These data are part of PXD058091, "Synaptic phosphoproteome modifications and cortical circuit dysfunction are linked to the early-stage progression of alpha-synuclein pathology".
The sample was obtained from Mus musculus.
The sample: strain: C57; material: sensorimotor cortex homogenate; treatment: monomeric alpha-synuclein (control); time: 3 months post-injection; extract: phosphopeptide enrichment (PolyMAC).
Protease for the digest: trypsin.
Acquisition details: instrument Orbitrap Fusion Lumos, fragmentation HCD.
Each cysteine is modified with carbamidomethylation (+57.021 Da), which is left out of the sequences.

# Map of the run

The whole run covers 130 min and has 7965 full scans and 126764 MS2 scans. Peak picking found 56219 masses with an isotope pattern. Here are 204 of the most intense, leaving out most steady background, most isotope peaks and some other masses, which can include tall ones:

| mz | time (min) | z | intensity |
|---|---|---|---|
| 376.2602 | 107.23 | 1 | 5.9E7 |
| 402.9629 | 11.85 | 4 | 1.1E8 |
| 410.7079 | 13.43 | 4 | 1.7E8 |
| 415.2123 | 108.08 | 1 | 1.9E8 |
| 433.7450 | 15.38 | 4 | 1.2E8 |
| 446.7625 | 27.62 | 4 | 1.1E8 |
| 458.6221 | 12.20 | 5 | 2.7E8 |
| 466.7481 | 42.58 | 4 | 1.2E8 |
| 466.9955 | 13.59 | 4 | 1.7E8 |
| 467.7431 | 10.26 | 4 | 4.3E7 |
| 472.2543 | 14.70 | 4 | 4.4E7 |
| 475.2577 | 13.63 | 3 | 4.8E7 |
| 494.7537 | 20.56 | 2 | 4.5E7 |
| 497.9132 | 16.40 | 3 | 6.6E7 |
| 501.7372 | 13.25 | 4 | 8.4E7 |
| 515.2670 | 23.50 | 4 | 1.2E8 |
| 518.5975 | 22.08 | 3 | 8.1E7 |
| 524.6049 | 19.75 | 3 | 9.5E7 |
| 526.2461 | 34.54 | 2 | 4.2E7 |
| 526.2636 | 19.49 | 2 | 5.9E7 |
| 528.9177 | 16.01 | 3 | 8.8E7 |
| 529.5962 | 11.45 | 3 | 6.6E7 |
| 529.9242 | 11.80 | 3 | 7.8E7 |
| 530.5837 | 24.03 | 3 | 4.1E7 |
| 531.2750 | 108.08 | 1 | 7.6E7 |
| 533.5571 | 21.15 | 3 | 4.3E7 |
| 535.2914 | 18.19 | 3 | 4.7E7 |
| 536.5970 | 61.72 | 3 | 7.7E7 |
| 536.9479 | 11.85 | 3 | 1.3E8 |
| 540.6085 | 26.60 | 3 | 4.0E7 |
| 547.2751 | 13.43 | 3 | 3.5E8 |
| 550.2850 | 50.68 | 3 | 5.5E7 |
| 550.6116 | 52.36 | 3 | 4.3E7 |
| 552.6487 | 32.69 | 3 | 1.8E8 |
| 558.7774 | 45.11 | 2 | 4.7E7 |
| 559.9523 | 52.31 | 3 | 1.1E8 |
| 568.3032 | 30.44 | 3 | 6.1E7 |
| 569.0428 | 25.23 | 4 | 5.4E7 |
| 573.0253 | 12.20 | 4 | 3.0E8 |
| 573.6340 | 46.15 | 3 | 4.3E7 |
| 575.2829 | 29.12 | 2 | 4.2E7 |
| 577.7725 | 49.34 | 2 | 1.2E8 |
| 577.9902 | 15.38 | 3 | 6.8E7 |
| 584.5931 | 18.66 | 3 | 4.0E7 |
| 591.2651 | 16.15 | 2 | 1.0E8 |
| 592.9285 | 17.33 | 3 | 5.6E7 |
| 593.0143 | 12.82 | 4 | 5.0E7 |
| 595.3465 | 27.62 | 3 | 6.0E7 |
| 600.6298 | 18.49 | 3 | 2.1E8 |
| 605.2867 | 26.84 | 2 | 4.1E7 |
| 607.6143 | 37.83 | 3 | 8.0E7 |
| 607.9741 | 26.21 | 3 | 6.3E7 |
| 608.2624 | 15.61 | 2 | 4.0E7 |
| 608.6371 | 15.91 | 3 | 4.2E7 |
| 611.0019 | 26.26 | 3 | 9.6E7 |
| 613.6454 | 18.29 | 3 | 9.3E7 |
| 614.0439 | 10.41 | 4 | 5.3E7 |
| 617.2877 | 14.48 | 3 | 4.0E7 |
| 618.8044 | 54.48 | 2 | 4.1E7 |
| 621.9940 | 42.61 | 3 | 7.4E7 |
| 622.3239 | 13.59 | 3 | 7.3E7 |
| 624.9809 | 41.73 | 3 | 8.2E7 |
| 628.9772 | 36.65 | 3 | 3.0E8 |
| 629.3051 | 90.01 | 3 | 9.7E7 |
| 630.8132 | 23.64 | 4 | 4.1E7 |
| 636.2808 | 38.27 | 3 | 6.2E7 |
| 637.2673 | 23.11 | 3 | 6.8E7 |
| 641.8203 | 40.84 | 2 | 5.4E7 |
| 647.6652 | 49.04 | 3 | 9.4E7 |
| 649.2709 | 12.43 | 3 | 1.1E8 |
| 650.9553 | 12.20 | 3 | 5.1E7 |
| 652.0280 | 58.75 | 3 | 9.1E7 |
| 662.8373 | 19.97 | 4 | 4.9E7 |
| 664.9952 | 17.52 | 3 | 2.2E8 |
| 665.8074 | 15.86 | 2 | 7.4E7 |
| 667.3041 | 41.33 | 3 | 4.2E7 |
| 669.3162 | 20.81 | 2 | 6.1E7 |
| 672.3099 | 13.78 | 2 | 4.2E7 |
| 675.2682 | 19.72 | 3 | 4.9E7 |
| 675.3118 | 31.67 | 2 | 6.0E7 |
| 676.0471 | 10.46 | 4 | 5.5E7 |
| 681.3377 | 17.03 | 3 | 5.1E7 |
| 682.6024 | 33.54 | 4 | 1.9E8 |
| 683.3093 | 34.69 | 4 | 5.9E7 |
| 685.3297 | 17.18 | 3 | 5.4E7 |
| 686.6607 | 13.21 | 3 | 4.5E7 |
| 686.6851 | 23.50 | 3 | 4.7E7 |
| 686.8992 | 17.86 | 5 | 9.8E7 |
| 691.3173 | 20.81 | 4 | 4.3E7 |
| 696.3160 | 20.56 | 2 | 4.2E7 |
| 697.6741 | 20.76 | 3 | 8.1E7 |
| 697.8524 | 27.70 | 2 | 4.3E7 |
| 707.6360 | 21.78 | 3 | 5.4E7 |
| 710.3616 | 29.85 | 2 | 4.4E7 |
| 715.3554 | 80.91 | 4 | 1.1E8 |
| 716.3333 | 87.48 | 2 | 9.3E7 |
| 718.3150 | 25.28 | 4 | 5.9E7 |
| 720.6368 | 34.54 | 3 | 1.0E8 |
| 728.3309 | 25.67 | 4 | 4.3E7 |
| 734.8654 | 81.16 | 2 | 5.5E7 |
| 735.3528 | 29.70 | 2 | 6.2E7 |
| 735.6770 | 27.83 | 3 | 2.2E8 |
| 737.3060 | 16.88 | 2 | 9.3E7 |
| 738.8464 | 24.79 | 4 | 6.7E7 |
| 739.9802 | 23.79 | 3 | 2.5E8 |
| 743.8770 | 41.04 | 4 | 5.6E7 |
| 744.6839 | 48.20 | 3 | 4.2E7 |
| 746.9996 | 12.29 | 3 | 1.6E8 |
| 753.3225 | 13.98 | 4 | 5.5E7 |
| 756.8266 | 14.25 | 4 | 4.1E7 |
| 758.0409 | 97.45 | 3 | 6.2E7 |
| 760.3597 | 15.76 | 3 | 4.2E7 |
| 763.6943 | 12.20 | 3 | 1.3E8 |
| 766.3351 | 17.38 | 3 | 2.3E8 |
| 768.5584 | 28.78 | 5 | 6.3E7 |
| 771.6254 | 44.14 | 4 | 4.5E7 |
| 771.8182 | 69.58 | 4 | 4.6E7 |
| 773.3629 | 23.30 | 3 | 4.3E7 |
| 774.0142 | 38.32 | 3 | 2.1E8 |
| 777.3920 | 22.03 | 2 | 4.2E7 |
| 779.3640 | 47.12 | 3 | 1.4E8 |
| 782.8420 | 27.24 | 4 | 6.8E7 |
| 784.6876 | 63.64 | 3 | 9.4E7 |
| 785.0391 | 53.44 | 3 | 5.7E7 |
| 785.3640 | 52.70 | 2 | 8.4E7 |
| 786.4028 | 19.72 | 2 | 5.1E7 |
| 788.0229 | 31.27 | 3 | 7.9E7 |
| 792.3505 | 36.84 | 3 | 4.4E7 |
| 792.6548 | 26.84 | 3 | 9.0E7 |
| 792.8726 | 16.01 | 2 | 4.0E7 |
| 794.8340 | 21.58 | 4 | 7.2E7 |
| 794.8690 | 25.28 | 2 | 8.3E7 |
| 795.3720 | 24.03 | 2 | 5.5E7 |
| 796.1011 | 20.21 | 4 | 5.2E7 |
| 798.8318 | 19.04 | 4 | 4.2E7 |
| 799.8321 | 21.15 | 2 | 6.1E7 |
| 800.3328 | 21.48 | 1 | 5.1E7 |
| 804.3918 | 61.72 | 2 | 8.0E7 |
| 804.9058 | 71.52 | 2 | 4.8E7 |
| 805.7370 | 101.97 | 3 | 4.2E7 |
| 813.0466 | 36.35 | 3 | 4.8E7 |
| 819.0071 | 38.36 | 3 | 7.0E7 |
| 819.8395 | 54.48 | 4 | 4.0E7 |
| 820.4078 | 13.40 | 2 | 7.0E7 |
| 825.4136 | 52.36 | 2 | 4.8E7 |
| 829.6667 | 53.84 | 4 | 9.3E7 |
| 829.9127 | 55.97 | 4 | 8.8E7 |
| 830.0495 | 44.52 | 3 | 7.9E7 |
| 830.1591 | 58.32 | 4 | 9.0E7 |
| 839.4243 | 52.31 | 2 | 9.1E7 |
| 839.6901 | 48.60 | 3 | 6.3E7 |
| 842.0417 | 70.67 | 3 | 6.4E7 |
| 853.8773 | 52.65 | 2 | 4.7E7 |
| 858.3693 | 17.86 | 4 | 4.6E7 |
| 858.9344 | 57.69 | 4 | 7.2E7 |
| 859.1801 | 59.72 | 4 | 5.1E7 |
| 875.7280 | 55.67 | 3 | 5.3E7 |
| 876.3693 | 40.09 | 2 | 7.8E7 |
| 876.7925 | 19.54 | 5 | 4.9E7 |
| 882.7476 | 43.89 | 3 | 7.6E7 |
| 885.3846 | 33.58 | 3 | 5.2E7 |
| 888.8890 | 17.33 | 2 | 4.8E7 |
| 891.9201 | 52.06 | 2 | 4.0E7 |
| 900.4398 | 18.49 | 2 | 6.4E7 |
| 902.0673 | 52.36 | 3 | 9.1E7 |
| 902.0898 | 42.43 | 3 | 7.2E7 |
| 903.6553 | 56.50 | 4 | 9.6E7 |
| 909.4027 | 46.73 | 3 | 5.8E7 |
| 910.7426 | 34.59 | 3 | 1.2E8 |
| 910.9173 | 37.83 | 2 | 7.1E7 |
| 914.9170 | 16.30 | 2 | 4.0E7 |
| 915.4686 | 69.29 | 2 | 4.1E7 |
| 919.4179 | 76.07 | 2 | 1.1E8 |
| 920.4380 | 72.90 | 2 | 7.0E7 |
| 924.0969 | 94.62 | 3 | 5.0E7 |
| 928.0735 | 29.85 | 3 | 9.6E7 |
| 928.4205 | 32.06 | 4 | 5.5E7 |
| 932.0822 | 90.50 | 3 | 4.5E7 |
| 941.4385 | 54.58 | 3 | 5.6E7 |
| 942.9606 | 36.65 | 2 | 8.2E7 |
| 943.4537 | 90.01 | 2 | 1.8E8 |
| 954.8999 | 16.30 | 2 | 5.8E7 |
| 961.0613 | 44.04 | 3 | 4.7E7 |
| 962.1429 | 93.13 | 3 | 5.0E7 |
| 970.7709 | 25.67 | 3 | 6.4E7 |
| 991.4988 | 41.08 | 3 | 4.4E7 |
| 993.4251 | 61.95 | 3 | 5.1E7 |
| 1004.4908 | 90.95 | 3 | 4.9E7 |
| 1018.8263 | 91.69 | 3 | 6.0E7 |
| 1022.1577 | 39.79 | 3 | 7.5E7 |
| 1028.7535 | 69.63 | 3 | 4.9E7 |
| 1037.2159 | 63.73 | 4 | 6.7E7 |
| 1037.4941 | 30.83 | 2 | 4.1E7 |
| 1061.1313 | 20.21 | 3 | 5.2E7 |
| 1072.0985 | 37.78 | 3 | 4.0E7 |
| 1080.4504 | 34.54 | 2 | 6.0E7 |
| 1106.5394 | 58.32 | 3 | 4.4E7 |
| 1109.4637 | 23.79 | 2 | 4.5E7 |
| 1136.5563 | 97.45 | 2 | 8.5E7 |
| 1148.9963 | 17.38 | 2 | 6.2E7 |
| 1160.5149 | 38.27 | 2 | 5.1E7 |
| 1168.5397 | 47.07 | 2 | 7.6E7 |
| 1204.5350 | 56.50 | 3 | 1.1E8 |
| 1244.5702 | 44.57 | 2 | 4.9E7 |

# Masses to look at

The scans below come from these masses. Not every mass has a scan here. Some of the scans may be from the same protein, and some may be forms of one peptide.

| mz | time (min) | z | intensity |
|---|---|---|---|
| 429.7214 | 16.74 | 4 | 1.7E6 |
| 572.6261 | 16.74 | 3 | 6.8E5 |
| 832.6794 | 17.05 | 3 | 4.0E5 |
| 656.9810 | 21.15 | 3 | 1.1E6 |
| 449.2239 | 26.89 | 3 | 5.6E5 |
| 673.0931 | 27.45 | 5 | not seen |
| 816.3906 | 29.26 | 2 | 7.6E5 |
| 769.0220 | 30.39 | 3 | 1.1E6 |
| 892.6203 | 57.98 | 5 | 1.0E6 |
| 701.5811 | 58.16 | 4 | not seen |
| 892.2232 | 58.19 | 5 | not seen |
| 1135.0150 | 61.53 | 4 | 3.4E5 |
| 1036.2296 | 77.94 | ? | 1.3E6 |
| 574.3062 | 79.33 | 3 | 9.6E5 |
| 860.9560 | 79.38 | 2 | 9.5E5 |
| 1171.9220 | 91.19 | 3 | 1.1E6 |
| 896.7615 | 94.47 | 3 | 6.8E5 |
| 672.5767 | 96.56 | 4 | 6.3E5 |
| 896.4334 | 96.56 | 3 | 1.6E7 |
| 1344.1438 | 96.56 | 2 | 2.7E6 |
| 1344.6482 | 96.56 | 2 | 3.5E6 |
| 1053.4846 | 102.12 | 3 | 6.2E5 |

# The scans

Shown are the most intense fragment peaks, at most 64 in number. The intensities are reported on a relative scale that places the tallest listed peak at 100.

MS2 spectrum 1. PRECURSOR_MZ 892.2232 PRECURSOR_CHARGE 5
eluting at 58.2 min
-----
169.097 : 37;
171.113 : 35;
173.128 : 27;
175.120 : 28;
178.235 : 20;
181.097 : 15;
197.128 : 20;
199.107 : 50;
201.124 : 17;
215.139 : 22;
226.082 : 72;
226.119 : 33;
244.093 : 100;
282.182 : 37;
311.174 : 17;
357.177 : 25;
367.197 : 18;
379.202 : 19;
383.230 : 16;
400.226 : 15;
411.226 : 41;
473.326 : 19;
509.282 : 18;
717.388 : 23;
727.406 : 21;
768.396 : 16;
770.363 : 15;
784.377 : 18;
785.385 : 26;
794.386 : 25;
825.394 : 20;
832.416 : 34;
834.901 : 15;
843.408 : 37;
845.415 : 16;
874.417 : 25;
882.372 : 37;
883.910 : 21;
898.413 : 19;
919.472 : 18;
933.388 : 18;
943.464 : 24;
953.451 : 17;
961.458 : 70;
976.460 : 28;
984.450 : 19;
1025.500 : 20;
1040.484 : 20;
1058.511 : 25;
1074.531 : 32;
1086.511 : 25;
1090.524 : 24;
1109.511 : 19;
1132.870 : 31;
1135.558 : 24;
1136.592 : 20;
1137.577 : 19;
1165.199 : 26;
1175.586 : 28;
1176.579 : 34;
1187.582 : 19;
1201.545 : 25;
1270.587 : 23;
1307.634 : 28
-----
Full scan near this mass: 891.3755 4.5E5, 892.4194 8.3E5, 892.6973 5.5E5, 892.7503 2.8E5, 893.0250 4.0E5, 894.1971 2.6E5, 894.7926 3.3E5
Top hit: ENIPT(ph)PALEPQTTVIHNPDGNKESTESSNTTIEDEDVKAR (70%) / other (30%)
What each peak is: y1 (175.120); y4 (473.326); y6 (717.388); y7 (832.416); y8 (961.458); y9 (1074.531); y10 (1175.586); b2 (244.093); b3 (357.177); b11 (1270.587); y8-H2O (943.464); b2-H2O (226.082); b8-H2O (898.413); b17-H3PO4 2+ (919.472); b19-H3PO4 2+ (1025.500); internal PAL (282.182); internal PALE (411.226)

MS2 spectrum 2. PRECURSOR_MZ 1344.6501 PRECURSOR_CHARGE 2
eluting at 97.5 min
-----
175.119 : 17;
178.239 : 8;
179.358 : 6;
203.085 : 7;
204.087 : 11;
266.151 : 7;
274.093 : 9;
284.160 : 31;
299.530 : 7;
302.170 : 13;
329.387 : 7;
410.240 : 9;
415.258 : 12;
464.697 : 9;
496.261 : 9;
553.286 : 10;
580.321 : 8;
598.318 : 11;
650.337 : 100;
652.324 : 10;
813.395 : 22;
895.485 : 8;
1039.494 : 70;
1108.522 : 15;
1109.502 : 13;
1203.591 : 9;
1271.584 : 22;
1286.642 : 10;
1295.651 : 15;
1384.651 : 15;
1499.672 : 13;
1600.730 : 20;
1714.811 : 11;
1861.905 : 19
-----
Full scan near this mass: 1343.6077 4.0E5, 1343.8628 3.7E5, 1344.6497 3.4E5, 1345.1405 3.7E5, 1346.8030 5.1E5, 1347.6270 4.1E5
Top hit: STLINSLFLTDLYS(ph)PEYPGPSHR selected as M+1 (99%)
What each peak is: y1 (175.119); y4 (496.261); y5 (553.286); y6 (650.337); y7 (813.395); y9 (1039.494); b3 (302.170); b4 (415.258); y10-H3PO4 (1108.522); y11-H3PO4 (1271.584); y12-H3PO4 (1384.651); y13-H3PO4 (1499.672); y14-H3PO4 (1600.730); b3-H2O (284.160); b6-H2O (598.318)

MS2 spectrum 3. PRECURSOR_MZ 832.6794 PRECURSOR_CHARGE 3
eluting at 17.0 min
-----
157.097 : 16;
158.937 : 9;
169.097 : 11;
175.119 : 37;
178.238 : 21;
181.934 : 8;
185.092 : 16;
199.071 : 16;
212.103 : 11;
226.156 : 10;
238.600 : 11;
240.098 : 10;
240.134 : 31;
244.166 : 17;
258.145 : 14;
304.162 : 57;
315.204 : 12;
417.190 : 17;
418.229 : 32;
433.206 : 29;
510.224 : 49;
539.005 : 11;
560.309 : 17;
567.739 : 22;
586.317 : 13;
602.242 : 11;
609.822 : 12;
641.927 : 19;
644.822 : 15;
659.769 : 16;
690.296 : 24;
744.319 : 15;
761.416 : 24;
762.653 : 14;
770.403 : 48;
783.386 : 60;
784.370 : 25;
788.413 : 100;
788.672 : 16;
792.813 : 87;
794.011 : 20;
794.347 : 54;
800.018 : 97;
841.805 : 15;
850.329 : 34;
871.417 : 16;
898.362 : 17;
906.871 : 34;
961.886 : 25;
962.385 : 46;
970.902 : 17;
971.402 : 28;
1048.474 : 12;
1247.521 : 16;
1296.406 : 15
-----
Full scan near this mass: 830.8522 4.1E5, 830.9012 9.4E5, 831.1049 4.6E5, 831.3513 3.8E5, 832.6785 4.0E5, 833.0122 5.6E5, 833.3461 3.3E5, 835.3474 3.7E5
Top hit: LSEKQLDHES(ph)DDADREDEER (99%)
What each peak is: y1 (175.119); y2 (304.162); y3 (433.206); y6 2+ (417.190); y8 2+ (510.224); y9 2+ (567.739); y13 2+ (841.805); b5 (586.317); b10 (1247.521); y11-H3PO4 2+ (659.769); y13-H3PO4 2+ (792.813); y14-H3PO4 2+ (850.329); y15-H3PO4 2+ (906.871); y16-H3PO4 2+ (970.902); b12-H3PO4 2+ (690.296); precursor-H3PO4 3+ (800.018); y16-H3PO4 2+ isotope (971.402)

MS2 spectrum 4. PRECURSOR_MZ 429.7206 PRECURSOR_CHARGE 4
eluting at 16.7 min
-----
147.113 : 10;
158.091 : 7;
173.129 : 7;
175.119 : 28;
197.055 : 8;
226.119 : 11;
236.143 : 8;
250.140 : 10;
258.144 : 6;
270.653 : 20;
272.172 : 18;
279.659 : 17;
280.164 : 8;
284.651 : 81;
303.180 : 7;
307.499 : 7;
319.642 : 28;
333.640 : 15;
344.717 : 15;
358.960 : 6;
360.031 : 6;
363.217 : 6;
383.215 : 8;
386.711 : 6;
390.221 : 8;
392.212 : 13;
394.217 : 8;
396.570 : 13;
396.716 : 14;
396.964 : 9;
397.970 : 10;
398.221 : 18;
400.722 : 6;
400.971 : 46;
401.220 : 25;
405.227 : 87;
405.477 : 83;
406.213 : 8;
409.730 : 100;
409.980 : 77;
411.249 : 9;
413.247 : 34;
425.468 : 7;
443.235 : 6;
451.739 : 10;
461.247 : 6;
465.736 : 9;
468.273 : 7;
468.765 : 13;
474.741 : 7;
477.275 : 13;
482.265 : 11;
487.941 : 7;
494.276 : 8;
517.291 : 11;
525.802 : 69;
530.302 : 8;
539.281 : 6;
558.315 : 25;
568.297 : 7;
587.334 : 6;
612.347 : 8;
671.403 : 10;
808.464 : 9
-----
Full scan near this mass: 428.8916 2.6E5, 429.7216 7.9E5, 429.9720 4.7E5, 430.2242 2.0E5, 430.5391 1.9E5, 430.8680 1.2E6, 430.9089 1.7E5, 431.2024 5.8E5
Top hit: GERRS(ph)PQHLFRPR (99%)
What each peak is: y1 (175.119); y2 (272.172); y5 2+ (344.717); y6 2+ (413.247); y7 2+ (477.275); y8 2+ (525.802); b4 2+ (250.140); b5 2+ (333.640); y1-NH3 (158.091); y3-NH3 (411.249); y4-NH3 (558.315); y4-NH3 2+ (279.659); y5-NH3 (671.403); y6-NH3 (808.464); y7-NH3 2+ (468.765); y8-NH3 2+ (517.291); b5-H3PO4 (568.297); b5-H3PO4 2+ (284.651); b8-H3PO4 2+ (465.736); precursor-H3PO4 4+ (405.227); precursor-NH3 4+ (425.468); internal PQ (226.119); internal HLF (398.221); precursor-H3PO4 4+ isotope (405.477)

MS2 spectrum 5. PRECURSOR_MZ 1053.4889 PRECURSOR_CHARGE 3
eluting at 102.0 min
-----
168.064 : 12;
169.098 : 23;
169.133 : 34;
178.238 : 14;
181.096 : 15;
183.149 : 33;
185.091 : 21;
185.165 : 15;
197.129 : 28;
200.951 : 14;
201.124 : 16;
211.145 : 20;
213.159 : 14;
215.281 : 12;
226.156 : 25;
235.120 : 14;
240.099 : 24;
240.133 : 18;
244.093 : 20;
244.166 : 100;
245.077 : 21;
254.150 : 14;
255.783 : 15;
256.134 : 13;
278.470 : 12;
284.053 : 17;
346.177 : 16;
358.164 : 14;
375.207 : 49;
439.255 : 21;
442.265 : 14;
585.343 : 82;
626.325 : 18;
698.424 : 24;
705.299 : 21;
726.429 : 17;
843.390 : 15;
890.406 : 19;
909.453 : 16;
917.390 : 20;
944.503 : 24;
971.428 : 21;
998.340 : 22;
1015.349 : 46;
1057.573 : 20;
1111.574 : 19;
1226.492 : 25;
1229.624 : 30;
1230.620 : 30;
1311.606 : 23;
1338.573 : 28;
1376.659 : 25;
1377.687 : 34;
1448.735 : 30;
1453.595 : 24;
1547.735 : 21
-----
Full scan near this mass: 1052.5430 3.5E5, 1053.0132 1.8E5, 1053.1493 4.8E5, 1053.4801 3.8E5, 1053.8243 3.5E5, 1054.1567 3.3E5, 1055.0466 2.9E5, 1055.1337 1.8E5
Top hit: N(deam)GAT(ph)GPHSPDPLLDEQAFGDLMDLPIMPK selected as M+1 (90%)
What each peak is: y2 (244.166); y3 (375.207); y5 (585.343); y6 (698.424); y8 (944.503); y9 (1057.573); y11 (1229.624); b3 (244.093); b10 (1015.349); b13 (1338.573); b14 (1453.595); y2-H2O (226.156); b8-H3PO4 (705.299); internal LDE (358.164); internal DPLL (439.255); y11 isotope (1230.620)

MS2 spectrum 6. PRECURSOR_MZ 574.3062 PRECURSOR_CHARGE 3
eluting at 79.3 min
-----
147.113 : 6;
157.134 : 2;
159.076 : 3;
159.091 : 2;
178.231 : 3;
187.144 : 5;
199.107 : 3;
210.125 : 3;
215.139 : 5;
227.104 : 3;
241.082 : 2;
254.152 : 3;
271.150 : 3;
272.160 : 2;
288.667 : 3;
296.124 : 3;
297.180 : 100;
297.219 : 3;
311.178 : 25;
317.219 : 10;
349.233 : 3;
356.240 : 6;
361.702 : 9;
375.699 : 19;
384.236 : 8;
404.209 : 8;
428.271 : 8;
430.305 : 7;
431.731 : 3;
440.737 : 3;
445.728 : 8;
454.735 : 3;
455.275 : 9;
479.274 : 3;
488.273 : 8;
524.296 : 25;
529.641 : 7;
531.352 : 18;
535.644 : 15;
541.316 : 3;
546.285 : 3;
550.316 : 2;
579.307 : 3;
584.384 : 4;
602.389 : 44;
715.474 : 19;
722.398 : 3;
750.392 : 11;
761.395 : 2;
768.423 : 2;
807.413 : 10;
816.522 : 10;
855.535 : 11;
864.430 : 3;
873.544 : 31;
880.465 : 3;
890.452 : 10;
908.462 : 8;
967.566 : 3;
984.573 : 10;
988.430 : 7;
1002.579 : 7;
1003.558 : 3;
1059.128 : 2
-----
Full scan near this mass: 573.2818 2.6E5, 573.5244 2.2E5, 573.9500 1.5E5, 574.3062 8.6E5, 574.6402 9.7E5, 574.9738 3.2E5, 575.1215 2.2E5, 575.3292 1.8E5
Top hit: RNLAS(ph)PEGTLATLGLK (99%)
What each peak is: y1 (147.113); y3 (317.219); y4 (430.305); y5 (531.352); y6 (602.389); y7 (715.474); y8 (816.522); y9 (873.544); y10 (1002.579); b2 (271.150); b3 (384.236); b4 (455.275); y6-H2O (584.384); y7-H2O 2+ (349.233); y9-H2O (855.535); y9-H2O 2+ (428.271); y10-H2O (984.573); y11-H2O 2+ (541.316); b5-H3PO4 (524.296); b6-H3PO4 2+ (311.178); b7-H3PO4 (750.392); b7-H3PO4 2+ (375.699); b8-H3PO4 (807.413); b8-H3PO4 2+ (404.209); b9-H3PO4 (908.462); b9-H2O (988.430); b9-H3PO4 2+ (454.735); a3 (356.240); internal GT (159.076); internal TL-CO (187.144); internal PE-CO (199.107); internal TL (215.139); internal PE (227.104); internal GTL-H2O (254.152); internal GTL (272.160)

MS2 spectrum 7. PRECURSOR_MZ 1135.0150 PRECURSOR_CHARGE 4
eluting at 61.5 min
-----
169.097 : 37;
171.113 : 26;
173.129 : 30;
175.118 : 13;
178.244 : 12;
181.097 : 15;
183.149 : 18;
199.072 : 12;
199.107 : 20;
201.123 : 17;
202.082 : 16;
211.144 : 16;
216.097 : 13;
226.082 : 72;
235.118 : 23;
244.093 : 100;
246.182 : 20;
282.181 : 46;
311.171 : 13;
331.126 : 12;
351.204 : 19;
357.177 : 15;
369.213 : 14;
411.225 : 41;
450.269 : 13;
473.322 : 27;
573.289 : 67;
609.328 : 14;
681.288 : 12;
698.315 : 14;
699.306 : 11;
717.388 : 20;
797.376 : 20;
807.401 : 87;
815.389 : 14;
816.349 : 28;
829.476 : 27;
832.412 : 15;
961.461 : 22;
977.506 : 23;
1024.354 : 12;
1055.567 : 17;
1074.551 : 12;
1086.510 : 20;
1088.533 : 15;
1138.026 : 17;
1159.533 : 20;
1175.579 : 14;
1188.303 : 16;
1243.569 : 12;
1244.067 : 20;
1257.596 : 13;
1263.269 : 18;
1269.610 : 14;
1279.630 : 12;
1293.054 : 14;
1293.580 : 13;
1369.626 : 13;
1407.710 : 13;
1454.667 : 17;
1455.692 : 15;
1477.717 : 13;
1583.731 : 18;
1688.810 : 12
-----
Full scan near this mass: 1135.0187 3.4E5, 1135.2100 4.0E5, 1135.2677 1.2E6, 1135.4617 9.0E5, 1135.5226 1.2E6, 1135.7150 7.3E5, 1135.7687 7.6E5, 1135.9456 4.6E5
Top hit: ENIPT(ph)PALEPQTTVIHNPDGNKESTES(ph)SNTTIEDEDVKAR (20%) / ENIPT(ph)PALEPQTTVIHNPDGNKES(ph)TESSNTTIEDEDVKAR (15%) / ENIPT(ph)PALEPQTTVIHNPDGNKEST(ph)ESSNTTIEDEDVKAR (10%) / ENIPT(ph)PALEPQT(ph)TVIHNPDGNKESTESSNTTIEDEDVKAR (10%) / other (45%)
What each peak is, assuming the first: y1 (175.118); y4 (473.322); y6 (717.388); y7 (832.412); y8 (961.461); y9 (1074.551); y10 (1175.579); y13 (1477.717); y28 2+ (1583.731); b2 (244.093); b3 (357.177); y7-NH3 (815.389); y23-NH3 2+ (1293.054); b2-H2O (226.082); b13-H2O (1454.667); a2 (216.097); internal PAL (282.181); internal PALE (411.225)

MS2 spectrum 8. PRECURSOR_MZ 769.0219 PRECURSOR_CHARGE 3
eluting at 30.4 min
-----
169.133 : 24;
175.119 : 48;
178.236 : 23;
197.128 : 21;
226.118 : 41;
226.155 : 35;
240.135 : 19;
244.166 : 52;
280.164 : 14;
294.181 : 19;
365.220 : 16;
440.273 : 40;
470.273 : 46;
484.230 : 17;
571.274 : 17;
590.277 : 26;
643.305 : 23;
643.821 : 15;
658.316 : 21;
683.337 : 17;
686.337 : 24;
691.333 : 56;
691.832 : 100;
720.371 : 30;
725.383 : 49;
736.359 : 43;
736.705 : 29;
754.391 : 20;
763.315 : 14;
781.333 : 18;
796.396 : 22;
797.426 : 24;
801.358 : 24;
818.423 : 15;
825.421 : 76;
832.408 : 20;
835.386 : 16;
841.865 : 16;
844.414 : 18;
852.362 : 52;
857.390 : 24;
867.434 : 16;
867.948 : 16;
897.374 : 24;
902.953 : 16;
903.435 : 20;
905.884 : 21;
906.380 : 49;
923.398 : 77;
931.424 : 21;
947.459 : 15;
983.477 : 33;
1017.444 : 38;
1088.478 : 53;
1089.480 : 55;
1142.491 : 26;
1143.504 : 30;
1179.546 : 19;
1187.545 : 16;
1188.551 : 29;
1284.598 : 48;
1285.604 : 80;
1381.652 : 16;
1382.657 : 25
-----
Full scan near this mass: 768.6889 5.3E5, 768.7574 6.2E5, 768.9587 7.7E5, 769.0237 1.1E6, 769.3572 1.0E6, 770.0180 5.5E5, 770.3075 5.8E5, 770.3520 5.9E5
Top hit: RQS(ph)ESIAAPPVASEDMDKHR selected as M+1 (70%) / RQSES(ph)IAAPPVASEDMDKHR selected as M+1 (30%)
What each peak is, assuming the first: y1 (175.119); y3 (440.273); y5 (686.337); y8 (1017.444); y9 (1088.478); y10 (1187.545); y11 (1284.598); y12 (1381.652); y12 2+ (691.333); b7 (852.362); b8 (923.398); b6-H2O (763.315); b7-H3PO4 (754.391); b8-H3PO4 (825.421); b8-NH3 (906.380); internal AAP (240.135); internal PPV (294.181); internal APPV (365.220); y12 2+ isotope (691.832); y9 isotope (1089.480); y10 isotope (1188.551); y11 isotope (1285.604); y12 isotope (1382.657)

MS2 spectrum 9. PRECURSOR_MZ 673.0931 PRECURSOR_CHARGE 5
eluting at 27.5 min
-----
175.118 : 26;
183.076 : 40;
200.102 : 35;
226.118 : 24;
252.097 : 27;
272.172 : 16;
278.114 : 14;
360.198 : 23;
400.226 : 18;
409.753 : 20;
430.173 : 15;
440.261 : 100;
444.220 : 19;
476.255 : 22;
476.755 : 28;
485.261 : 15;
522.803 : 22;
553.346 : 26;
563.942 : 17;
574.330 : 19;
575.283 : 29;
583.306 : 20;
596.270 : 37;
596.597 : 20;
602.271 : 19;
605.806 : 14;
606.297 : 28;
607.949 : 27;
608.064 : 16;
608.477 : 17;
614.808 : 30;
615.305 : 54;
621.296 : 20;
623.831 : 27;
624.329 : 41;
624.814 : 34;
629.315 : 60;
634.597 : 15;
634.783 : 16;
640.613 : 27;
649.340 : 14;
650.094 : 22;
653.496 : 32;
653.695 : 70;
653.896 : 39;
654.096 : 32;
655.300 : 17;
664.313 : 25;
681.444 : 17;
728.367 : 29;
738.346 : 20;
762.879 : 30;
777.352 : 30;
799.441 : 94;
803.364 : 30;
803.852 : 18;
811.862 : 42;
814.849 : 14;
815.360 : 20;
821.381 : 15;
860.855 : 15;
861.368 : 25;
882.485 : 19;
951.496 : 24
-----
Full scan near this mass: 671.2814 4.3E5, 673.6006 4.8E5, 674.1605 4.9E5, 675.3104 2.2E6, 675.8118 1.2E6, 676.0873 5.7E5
Top hit: LDHELS(ph)LDRESEAGTGSSEHEDGEREGSPR (35%) / LDHELSLDRES(ph)EAGTGSSEHEDGEREGSPR (15%) / LDHELSLDRESEAGT(ph)GSSEHEDGEREGSPR (5%) / other (45%)
What each peak is, assuming the first: y1 (175.118); y2 (272.172); y8 2+ (444.220); y11 2+ (634.783); y15 2+ (814.849); y4-NH3 2+ (200.102); precursor-H3PO4 5+ (653.496); precursor-H3PO4 5+ isotope (653.695); precursor-H3PO4 5+ 2nd isotope (653.896); precursor-H3PO4 5+ 3rd isotope (654.096)

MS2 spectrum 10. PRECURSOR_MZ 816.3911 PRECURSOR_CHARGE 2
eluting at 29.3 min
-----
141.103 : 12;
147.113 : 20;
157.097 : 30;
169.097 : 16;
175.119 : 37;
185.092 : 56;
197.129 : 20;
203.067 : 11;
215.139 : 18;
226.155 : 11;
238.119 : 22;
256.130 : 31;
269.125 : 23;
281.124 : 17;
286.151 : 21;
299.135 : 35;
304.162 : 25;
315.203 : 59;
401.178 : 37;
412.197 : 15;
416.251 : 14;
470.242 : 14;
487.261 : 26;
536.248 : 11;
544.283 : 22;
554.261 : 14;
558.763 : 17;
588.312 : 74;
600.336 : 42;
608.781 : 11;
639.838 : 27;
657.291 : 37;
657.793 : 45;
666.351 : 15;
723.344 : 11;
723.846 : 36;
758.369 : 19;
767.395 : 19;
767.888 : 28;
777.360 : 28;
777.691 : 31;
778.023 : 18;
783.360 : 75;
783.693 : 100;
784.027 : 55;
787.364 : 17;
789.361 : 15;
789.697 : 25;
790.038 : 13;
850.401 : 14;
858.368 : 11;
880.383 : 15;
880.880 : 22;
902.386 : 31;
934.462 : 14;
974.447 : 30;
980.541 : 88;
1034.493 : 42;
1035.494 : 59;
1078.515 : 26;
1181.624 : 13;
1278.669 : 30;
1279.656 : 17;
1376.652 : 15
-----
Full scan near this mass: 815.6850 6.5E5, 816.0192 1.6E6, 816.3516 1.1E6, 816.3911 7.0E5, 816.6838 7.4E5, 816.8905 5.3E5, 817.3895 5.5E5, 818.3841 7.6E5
Top hit: SPAPSNPTLS(ph)PSTPAK (80%) / SPAPSNPT(ph)LSPSTPAK (20%)
What each peak is, assuming the first: y1 (147.113); y3 (315.203); y4 (416.251); y6 (600.336); y10 (1078.515); y13 (1376.652); b2 (185.092); b3 (256.130); b6 (554.261); y10-H3PO4 (980.541); y12-H3PO4 (1181.624); y13-H3PO4 (1278.669); y13-H3PO4 2+ (639.838); b3-H2O (238.119); b6-H2O (536.248); b10-H3PO4 (934.462); a2 (157.097); precursor-H3PO4 2+ (767.395); internal PSN-H2O (281.124); internal PSN (299.135)

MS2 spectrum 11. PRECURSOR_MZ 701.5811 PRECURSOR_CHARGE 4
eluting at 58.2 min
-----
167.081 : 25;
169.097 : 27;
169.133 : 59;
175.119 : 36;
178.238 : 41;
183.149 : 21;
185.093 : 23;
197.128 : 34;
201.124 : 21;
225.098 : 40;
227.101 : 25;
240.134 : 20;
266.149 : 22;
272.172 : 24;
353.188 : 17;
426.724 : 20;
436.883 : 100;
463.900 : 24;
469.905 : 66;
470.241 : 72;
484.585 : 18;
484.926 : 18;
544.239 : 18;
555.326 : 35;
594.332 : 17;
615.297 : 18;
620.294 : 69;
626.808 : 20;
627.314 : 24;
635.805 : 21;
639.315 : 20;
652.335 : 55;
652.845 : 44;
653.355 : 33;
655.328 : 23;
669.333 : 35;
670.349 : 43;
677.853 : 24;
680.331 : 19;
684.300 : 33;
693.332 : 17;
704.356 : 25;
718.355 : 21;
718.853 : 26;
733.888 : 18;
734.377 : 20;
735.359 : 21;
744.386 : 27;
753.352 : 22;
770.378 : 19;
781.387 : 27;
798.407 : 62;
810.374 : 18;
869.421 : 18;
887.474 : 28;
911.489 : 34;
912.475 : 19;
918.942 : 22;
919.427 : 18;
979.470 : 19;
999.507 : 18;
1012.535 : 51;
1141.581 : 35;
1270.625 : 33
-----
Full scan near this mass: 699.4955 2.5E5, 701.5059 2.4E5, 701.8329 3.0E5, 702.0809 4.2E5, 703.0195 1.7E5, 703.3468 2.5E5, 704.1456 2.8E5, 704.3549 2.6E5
Top hit: HSVKFGNVDADS(ph)PVEETIQDHSALK (90%)
What each peak is: y5 (555.326); y6 (670.349); y7 (798.407); y8 (911.489); y9 (1012.535); y10 (1141.581); y11 (1270.625); y11 2+ (635.805); b2 (225.098); y4-NH3 2+ (201.124); y6-H2O (652.335); y7-NH3 (781.387); y11-H2O 2+ (626.808); y17-H3PO4 2+ (918.942); b6-NH3 (639.315); b8-NH3 2+ (426.724); b12-H3PO4 2+ (620.294); b14-H3PO4 2+ (718.355); y11-H2O 2+ isotope (627.314); b14-H3PO4 2+ isotope (718.853)

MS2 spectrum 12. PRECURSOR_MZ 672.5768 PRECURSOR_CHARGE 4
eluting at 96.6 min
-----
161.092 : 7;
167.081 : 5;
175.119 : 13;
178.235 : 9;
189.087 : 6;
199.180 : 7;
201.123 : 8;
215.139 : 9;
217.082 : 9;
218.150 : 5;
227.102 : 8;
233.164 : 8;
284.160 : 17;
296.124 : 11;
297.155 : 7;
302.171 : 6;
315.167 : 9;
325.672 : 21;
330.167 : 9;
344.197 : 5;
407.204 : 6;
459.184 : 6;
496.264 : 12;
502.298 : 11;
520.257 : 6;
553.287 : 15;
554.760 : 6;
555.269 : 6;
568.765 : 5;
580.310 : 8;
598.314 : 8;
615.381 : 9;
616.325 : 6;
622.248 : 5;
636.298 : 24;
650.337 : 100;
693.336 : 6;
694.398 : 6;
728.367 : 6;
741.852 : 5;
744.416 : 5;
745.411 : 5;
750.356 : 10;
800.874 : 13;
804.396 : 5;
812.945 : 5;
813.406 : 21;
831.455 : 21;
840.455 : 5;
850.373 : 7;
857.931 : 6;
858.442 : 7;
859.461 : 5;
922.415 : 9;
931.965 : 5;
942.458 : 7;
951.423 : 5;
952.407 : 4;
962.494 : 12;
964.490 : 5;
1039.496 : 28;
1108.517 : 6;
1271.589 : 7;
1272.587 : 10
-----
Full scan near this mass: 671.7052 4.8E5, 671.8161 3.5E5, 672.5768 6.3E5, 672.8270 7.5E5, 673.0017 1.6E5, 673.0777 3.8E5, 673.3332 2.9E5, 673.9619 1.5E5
Top hit: STLINSLFLTDLYS(ph)PEYPGPSHR (99%)
What each peak is: y1 (175.119); y4 (496.264); y5 (553.287); y6 (650.337); y6 2+ (325.672); y7 (813.406); y7 2+ (407.204); y9 (1039.496); y9 2+ (520.257); b2 (189.087); b3 (302.171); b6 (616.325); y10-H3PO4 (1108.517); y10-H3PO4 2+ (554.760); y11-H3PO4 (1271.589); y11-H3PO4 2+ (636.298); y13-H3PO4 2+ (750.356); y14-H3PO4 2+ (800.874); b3-H2O (284.160); b6-H2O (598.314); b8-NH3 (859.461); a2 (161.092); internal SL (201.123); internal TL (215.139); internal TD (217.082); internal PE (227.102); internal INS-H2O (297.155); internal INS (315.167); internal LTD (330.167); y11-H3PO4 isotope (1272.587)
Further peaks fit a co-eluting peptide: FTLSCTETLMSELGNIAK/3 at m/z 672.33, with y2 (218.150); y5 (502.298); y6 (615.381); y8 (831.455); y9 (962.494)

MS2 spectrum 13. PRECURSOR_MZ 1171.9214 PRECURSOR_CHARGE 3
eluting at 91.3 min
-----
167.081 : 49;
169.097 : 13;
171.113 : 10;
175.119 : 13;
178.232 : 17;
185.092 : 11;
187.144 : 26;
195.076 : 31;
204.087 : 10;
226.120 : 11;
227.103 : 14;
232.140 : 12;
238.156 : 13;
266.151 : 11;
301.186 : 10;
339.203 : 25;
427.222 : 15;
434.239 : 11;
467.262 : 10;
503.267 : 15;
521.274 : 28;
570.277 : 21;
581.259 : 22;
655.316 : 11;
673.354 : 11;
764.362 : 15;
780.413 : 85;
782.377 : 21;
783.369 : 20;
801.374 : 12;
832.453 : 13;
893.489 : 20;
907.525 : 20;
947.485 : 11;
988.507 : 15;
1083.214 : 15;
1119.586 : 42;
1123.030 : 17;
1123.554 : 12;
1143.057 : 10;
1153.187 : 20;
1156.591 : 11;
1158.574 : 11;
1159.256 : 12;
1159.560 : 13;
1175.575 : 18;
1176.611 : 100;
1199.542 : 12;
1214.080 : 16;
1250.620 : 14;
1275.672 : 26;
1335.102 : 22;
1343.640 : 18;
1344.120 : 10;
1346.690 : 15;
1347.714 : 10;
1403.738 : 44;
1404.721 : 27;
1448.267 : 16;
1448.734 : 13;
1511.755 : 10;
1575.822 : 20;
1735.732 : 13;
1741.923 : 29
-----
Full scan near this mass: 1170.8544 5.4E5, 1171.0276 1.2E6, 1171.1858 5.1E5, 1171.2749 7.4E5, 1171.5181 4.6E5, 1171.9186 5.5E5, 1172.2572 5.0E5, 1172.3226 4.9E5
Top hit: VS(ph)PPASPTLDVELGAGEAPLQGAVGPELPLGGSHGR selected as M+1 (70%) / VSPPAS(ph)PTLDVELGAGEAPLQGAVGPELPLGGSHGR selected as M+1 (20%) / other (10%)
What each peak is, assuming the first: y1 (175.119); y2 (232.140); y6 (570.277); y8 (780.413); y9 (893.489); y11 (1119.586); y12 (1176.611); y13 (1275.672); y15 (1403.738); y18 (1741.923); y10-NH3 2+ (503.267); b2-H3PO4 (169.097); b3-H3PO4 (266.151); b5-H3PO4 (434.239); b6-H3PO4 (521.274); b9-H3PO4 (832.453); b10-H3PO4 (947.485); b12-H3PO4 (1175.575); internal SP-H2O (167.081); internal LG (171.113); internal SP (185.092); internal PE (227.103); internal PLQ (339.203); internal PTLD (427.222); internal PLQGA (467.262)

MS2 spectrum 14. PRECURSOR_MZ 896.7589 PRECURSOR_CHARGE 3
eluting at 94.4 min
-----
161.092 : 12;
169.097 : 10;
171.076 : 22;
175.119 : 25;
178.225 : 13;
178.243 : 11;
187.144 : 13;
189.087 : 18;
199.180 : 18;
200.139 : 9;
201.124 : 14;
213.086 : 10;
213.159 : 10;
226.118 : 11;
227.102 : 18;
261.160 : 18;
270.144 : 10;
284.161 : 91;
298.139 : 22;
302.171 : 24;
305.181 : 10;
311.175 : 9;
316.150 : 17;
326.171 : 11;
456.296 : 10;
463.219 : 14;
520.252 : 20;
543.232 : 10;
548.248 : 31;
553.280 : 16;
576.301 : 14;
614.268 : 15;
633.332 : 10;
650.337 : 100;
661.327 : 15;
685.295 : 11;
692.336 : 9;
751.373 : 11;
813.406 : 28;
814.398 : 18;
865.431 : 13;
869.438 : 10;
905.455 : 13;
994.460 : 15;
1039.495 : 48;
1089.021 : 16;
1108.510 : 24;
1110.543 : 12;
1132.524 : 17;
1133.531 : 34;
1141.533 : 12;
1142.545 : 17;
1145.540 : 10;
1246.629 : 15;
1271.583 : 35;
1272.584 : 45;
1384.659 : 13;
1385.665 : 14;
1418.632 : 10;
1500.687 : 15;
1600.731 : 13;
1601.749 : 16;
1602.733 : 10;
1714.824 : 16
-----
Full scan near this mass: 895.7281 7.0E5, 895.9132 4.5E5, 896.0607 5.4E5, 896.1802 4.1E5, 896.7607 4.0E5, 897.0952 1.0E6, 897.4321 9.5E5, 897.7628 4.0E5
Top hit: STLINSLFLTDLYS(ph)PEYPGPSHR selected as M+1 (90%)
What each peak is: y1 (175.119); y5 (553.280); y6 (650.337); y7 (813.406); y9 (1039.495); y9 2+ (520.252); b2 (189.087); b3 (302.171); y10-H3PO4 (1108.510); y11-H3PO4 (1271.583); y12-H3PO4 (1384.659); y14-H3PO4 (1600.731); b2-H2O (171.076); b3-H2O (284.161); a2 (161.092); internal SL (201.124); internal PE (227.102); internal LF (261.160); y11-H3PO4 isotope (1272.584); y12-H3PO4 isotope (1385.665)

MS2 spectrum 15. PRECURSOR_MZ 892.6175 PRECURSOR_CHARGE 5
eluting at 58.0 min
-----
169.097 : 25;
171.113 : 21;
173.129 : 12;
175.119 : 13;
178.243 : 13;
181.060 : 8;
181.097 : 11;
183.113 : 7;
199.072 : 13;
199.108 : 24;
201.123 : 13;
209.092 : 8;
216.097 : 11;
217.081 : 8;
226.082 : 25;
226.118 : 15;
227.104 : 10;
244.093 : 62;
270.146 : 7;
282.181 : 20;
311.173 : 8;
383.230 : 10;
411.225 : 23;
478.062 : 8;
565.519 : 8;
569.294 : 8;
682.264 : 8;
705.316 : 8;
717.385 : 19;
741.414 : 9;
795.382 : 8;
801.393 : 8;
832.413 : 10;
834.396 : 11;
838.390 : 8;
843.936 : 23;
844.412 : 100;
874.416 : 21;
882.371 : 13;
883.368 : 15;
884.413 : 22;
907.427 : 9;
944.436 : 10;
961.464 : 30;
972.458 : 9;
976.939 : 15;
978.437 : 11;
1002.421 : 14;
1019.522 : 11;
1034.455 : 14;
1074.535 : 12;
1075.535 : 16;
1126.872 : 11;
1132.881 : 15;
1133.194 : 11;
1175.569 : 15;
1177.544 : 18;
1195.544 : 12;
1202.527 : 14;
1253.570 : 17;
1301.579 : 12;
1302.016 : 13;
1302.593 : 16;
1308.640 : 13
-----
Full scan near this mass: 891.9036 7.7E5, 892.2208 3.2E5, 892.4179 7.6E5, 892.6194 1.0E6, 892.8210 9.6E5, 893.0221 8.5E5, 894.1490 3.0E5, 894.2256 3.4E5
Top hit: ENIPTPALEPQTTVIHNPDGNKESTES(ph)SNTTIEDEDVKAR selected as M+2 (25%) / ENIPTPALEPQTTVIHNPDGNKESTESS(ph)NTTIEDEDVKAR selected as M+2 (20%) / ENIPT(ph)PALEPQTTVIHNPDGNKESTESSNTTIEDEDVKAR selected as M+2 (10%) / ENIPTPALEPQTTVIHNPDGNKESTESSNT(ph)TIEDEDVKAR selected as M+2 (5%) / other (40%)
What each peak is, assuming the first: y1 (175.119); y6 (717.385); y7 (832.413); y8 (961.464); y9 (1074.535); y10 (1175.569); y21 2+ (1195.544); y23 2+ (1301.579); b2 (244.093); y8-NH3 (944.436); y15-H3PO4 2+ (838.390); b2-H2O (226.082); a2 (216.097); internal TPA (270.146); internal PAL (282.181); internal TPAL (383.230); internal PALE (411.225); y9 isotope (1075.535)

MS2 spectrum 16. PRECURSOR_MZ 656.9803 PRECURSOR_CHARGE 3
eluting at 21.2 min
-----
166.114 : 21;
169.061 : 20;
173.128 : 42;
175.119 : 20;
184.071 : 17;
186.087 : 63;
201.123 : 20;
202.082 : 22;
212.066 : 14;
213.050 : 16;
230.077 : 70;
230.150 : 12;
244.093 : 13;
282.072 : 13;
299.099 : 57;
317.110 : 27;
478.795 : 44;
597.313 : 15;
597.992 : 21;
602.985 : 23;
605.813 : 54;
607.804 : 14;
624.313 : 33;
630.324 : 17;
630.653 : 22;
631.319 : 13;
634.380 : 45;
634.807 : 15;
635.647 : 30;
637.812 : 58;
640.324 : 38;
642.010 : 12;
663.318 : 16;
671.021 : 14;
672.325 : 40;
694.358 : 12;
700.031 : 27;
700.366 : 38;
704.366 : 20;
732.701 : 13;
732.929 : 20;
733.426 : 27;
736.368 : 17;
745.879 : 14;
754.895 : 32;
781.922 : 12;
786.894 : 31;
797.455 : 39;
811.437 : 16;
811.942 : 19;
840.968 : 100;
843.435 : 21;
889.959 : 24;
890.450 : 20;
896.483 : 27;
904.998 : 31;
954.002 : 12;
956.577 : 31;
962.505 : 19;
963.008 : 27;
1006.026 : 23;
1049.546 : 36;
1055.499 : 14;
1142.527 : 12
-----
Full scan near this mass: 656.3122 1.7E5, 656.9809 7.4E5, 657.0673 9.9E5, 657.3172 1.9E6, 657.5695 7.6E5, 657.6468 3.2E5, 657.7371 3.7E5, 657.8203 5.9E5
Top hit: GQLTKS(ph)PLAQM(ox)EEERR (90%)
What each peak is: y1 (175.119); y2 2+ (166.114); y10 2+ (637.812); b2 (186.087); y10-CH4SO 2+ (605.813); y11-H3PO4 2+ (672.325); y12-H3PO4 2+ (736.368); y13-H3PO4 2+ (786.894); y14-H3PO4 2+ (843.435); b2-NH3 (169.061); precursor-H3PO4 3+ (624.313); precursor-CH4SO 3+ (635.647)

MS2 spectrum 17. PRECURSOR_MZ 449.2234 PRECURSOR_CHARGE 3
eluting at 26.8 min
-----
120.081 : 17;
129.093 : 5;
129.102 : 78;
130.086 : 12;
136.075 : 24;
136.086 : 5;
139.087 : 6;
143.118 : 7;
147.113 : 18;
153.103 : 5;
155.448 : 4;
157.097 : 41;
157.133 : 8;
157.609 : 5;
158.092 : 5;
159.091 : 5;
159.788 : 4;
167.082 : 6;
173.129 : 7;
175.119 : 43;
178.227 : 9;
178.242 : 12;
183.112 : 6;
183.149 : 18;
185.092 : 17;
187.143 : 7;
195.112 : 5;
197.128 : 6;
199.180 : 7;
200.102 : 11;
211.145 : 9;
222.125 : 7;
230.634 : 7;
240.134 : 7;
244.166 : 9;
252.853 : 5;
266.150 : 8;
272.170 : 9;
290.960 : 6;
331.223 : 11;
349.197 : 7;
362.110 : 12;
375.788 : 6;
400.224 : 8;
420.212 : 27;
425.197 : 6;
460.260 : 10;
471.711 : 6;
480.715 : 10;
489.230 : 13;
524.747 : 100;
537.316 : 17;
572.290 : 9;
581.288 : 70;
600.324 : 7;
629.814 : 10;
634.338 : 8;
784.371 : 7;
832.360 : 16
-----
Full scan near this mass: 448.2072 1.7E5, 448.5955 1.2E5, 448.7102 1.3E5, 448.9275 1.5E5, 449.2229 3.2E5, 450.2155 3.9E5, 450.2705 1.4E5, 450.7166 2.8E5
Top hit: SPLAQMEEERR (99%)
What each peak is: y1 (175.119); y2 (331.223); y3 (460.260); y3 2+ (230.634); y6 2+ (425.197); y7 2+ (489.230); y8 2+ (524.747); y9 2+ (581.288); y10 2+ (629.814); y10 3+ (420.212); b2 (185.092); y1-NH3 (158.092); y3-NH3 2+ (222.125); y6-NH3 (832.360); y7-NH3 2+ (480.715); b2-H2O (167.082); a2 (157.097); internal PL-CO (183.149); internal AQ (200.102); internal PL (211.145)

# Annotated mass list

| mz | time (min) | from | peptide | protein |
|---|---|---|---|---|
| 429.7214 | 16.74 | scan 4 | GERRS(ph)PQHLFRPR | Adcy2 |
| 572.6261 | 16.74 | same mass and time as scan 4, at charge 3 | GERRS(ph)PQHLFRPR | Adcy2 |
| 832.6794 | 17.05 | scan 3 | LSEKQLDHES(ph)DDADREDEER | Dmxl2 |
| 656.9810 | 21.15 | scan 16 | GQLTKS(ph)PLAQM(ox)EEERR | Septin7 |
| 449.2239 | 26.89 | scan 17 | SPLAQMEEERR | Septin7 |
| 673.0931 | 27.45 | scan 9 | LDHELS(ph)LDRESEAGTGSSEHEDGEREGSPR (only a guess) | Dmxl2, if the peptide is right |
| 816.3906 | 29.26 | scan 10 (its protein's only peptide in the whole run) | SPAPSNPTLS(ph)PSTPAK (site uncertain) | Mybbp1a (rests on one peptide) |
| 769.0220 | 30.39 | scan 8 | RQS(ph)ESIAAPPVASEDMDKHR selected as M+1 (site uncertain) | Dmxl2 |
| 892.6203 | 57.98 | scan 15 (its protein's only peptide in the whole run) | ENIPTPALEPQTTVIHNPDGNKESTES(ph)SNTTIEDEDVKAR selected as M+2 (only a guess) | Camk2d, if the peptide is right (rests on one peptide) |
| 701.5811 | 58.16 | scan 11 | HSVKFGNVDADS(ph)PVEETIQDHSALK | Dmxl2 |
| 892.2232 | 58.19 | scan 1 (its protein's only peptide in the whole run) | ENIPT(ph)PALEPQTTVIHNPDGNKESTESSNTTIEDEDVKAR (uncertain) | Camk2d, if the peptide is right (rests on one peptide) |
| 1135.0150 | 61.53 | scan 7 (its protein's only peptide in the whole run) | ENIPT(ph)PALEPQTTVIHNPDGNKESTES(ph)SNTTIEDEDVKAR (only a guess) | Camk2d, if the peptide is right (rests on one peptide) |
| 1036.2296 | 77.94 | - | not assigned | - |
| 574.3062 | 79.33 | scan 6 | RNLAS(ph)PEGTLATLGLK | Dmxl2 |
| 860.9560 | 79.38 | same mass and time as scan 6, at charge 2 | RNLAS(ph)PEGTLATLGLK | Dmxl2 |
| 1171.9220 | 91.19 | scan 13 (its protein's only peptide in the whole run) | VS(ph)PPASPTLDVELGAGEAPLQGAVGPELPLGGSHGR selected as M+1 (site uncertain) | Sh3rf1 (rests on one peptide) |
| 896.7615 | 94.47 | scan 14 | STLINSLFLTDLYS(ph)PEYPGPSHR selected as M+1 | Septin7 |
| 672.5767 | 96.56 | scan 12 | STLINSLFLTDLYS(ph)PEYPGPSHR | Septin7 |
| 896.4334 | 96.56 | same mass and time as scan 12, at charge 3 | STLINSLFLTDLYS(ph)PEYPGPSHR | Septin7 |
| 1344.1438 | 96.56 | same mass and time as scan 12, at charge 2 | STLINSLFLTDLYS(ph)PEYPGPSHR | Septin7 |
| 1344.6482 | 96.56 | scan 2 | STLINSLFLTDLYS(ph)PEYPGPSHR selected as M+1 | Septin7 |
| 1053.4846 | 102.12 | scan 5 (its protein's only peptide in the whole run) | N(deam)GAT(ph)GPHSPDPLLDEQAFGDLMDLPIMPK selected as M+1 | Cdc42ep4 (rests on one peptide) |

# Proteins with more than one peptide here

- Scans 2, 12, 14, 16 and 17: 3 peptides of Septin-7 (Septin7, O55131). These scans cover residues 63-85 and 328-343 of its 436 residues.
- Scans 3, 6, 8 and 11: 4 peptides of DmX-like protein 2 (Dmxl2, Q8BPN8). These scans cover residues 414-433, 1277-1301, 1852-1867 and 2392-2411 of its 3032 residues. Scan 9 may belong here too.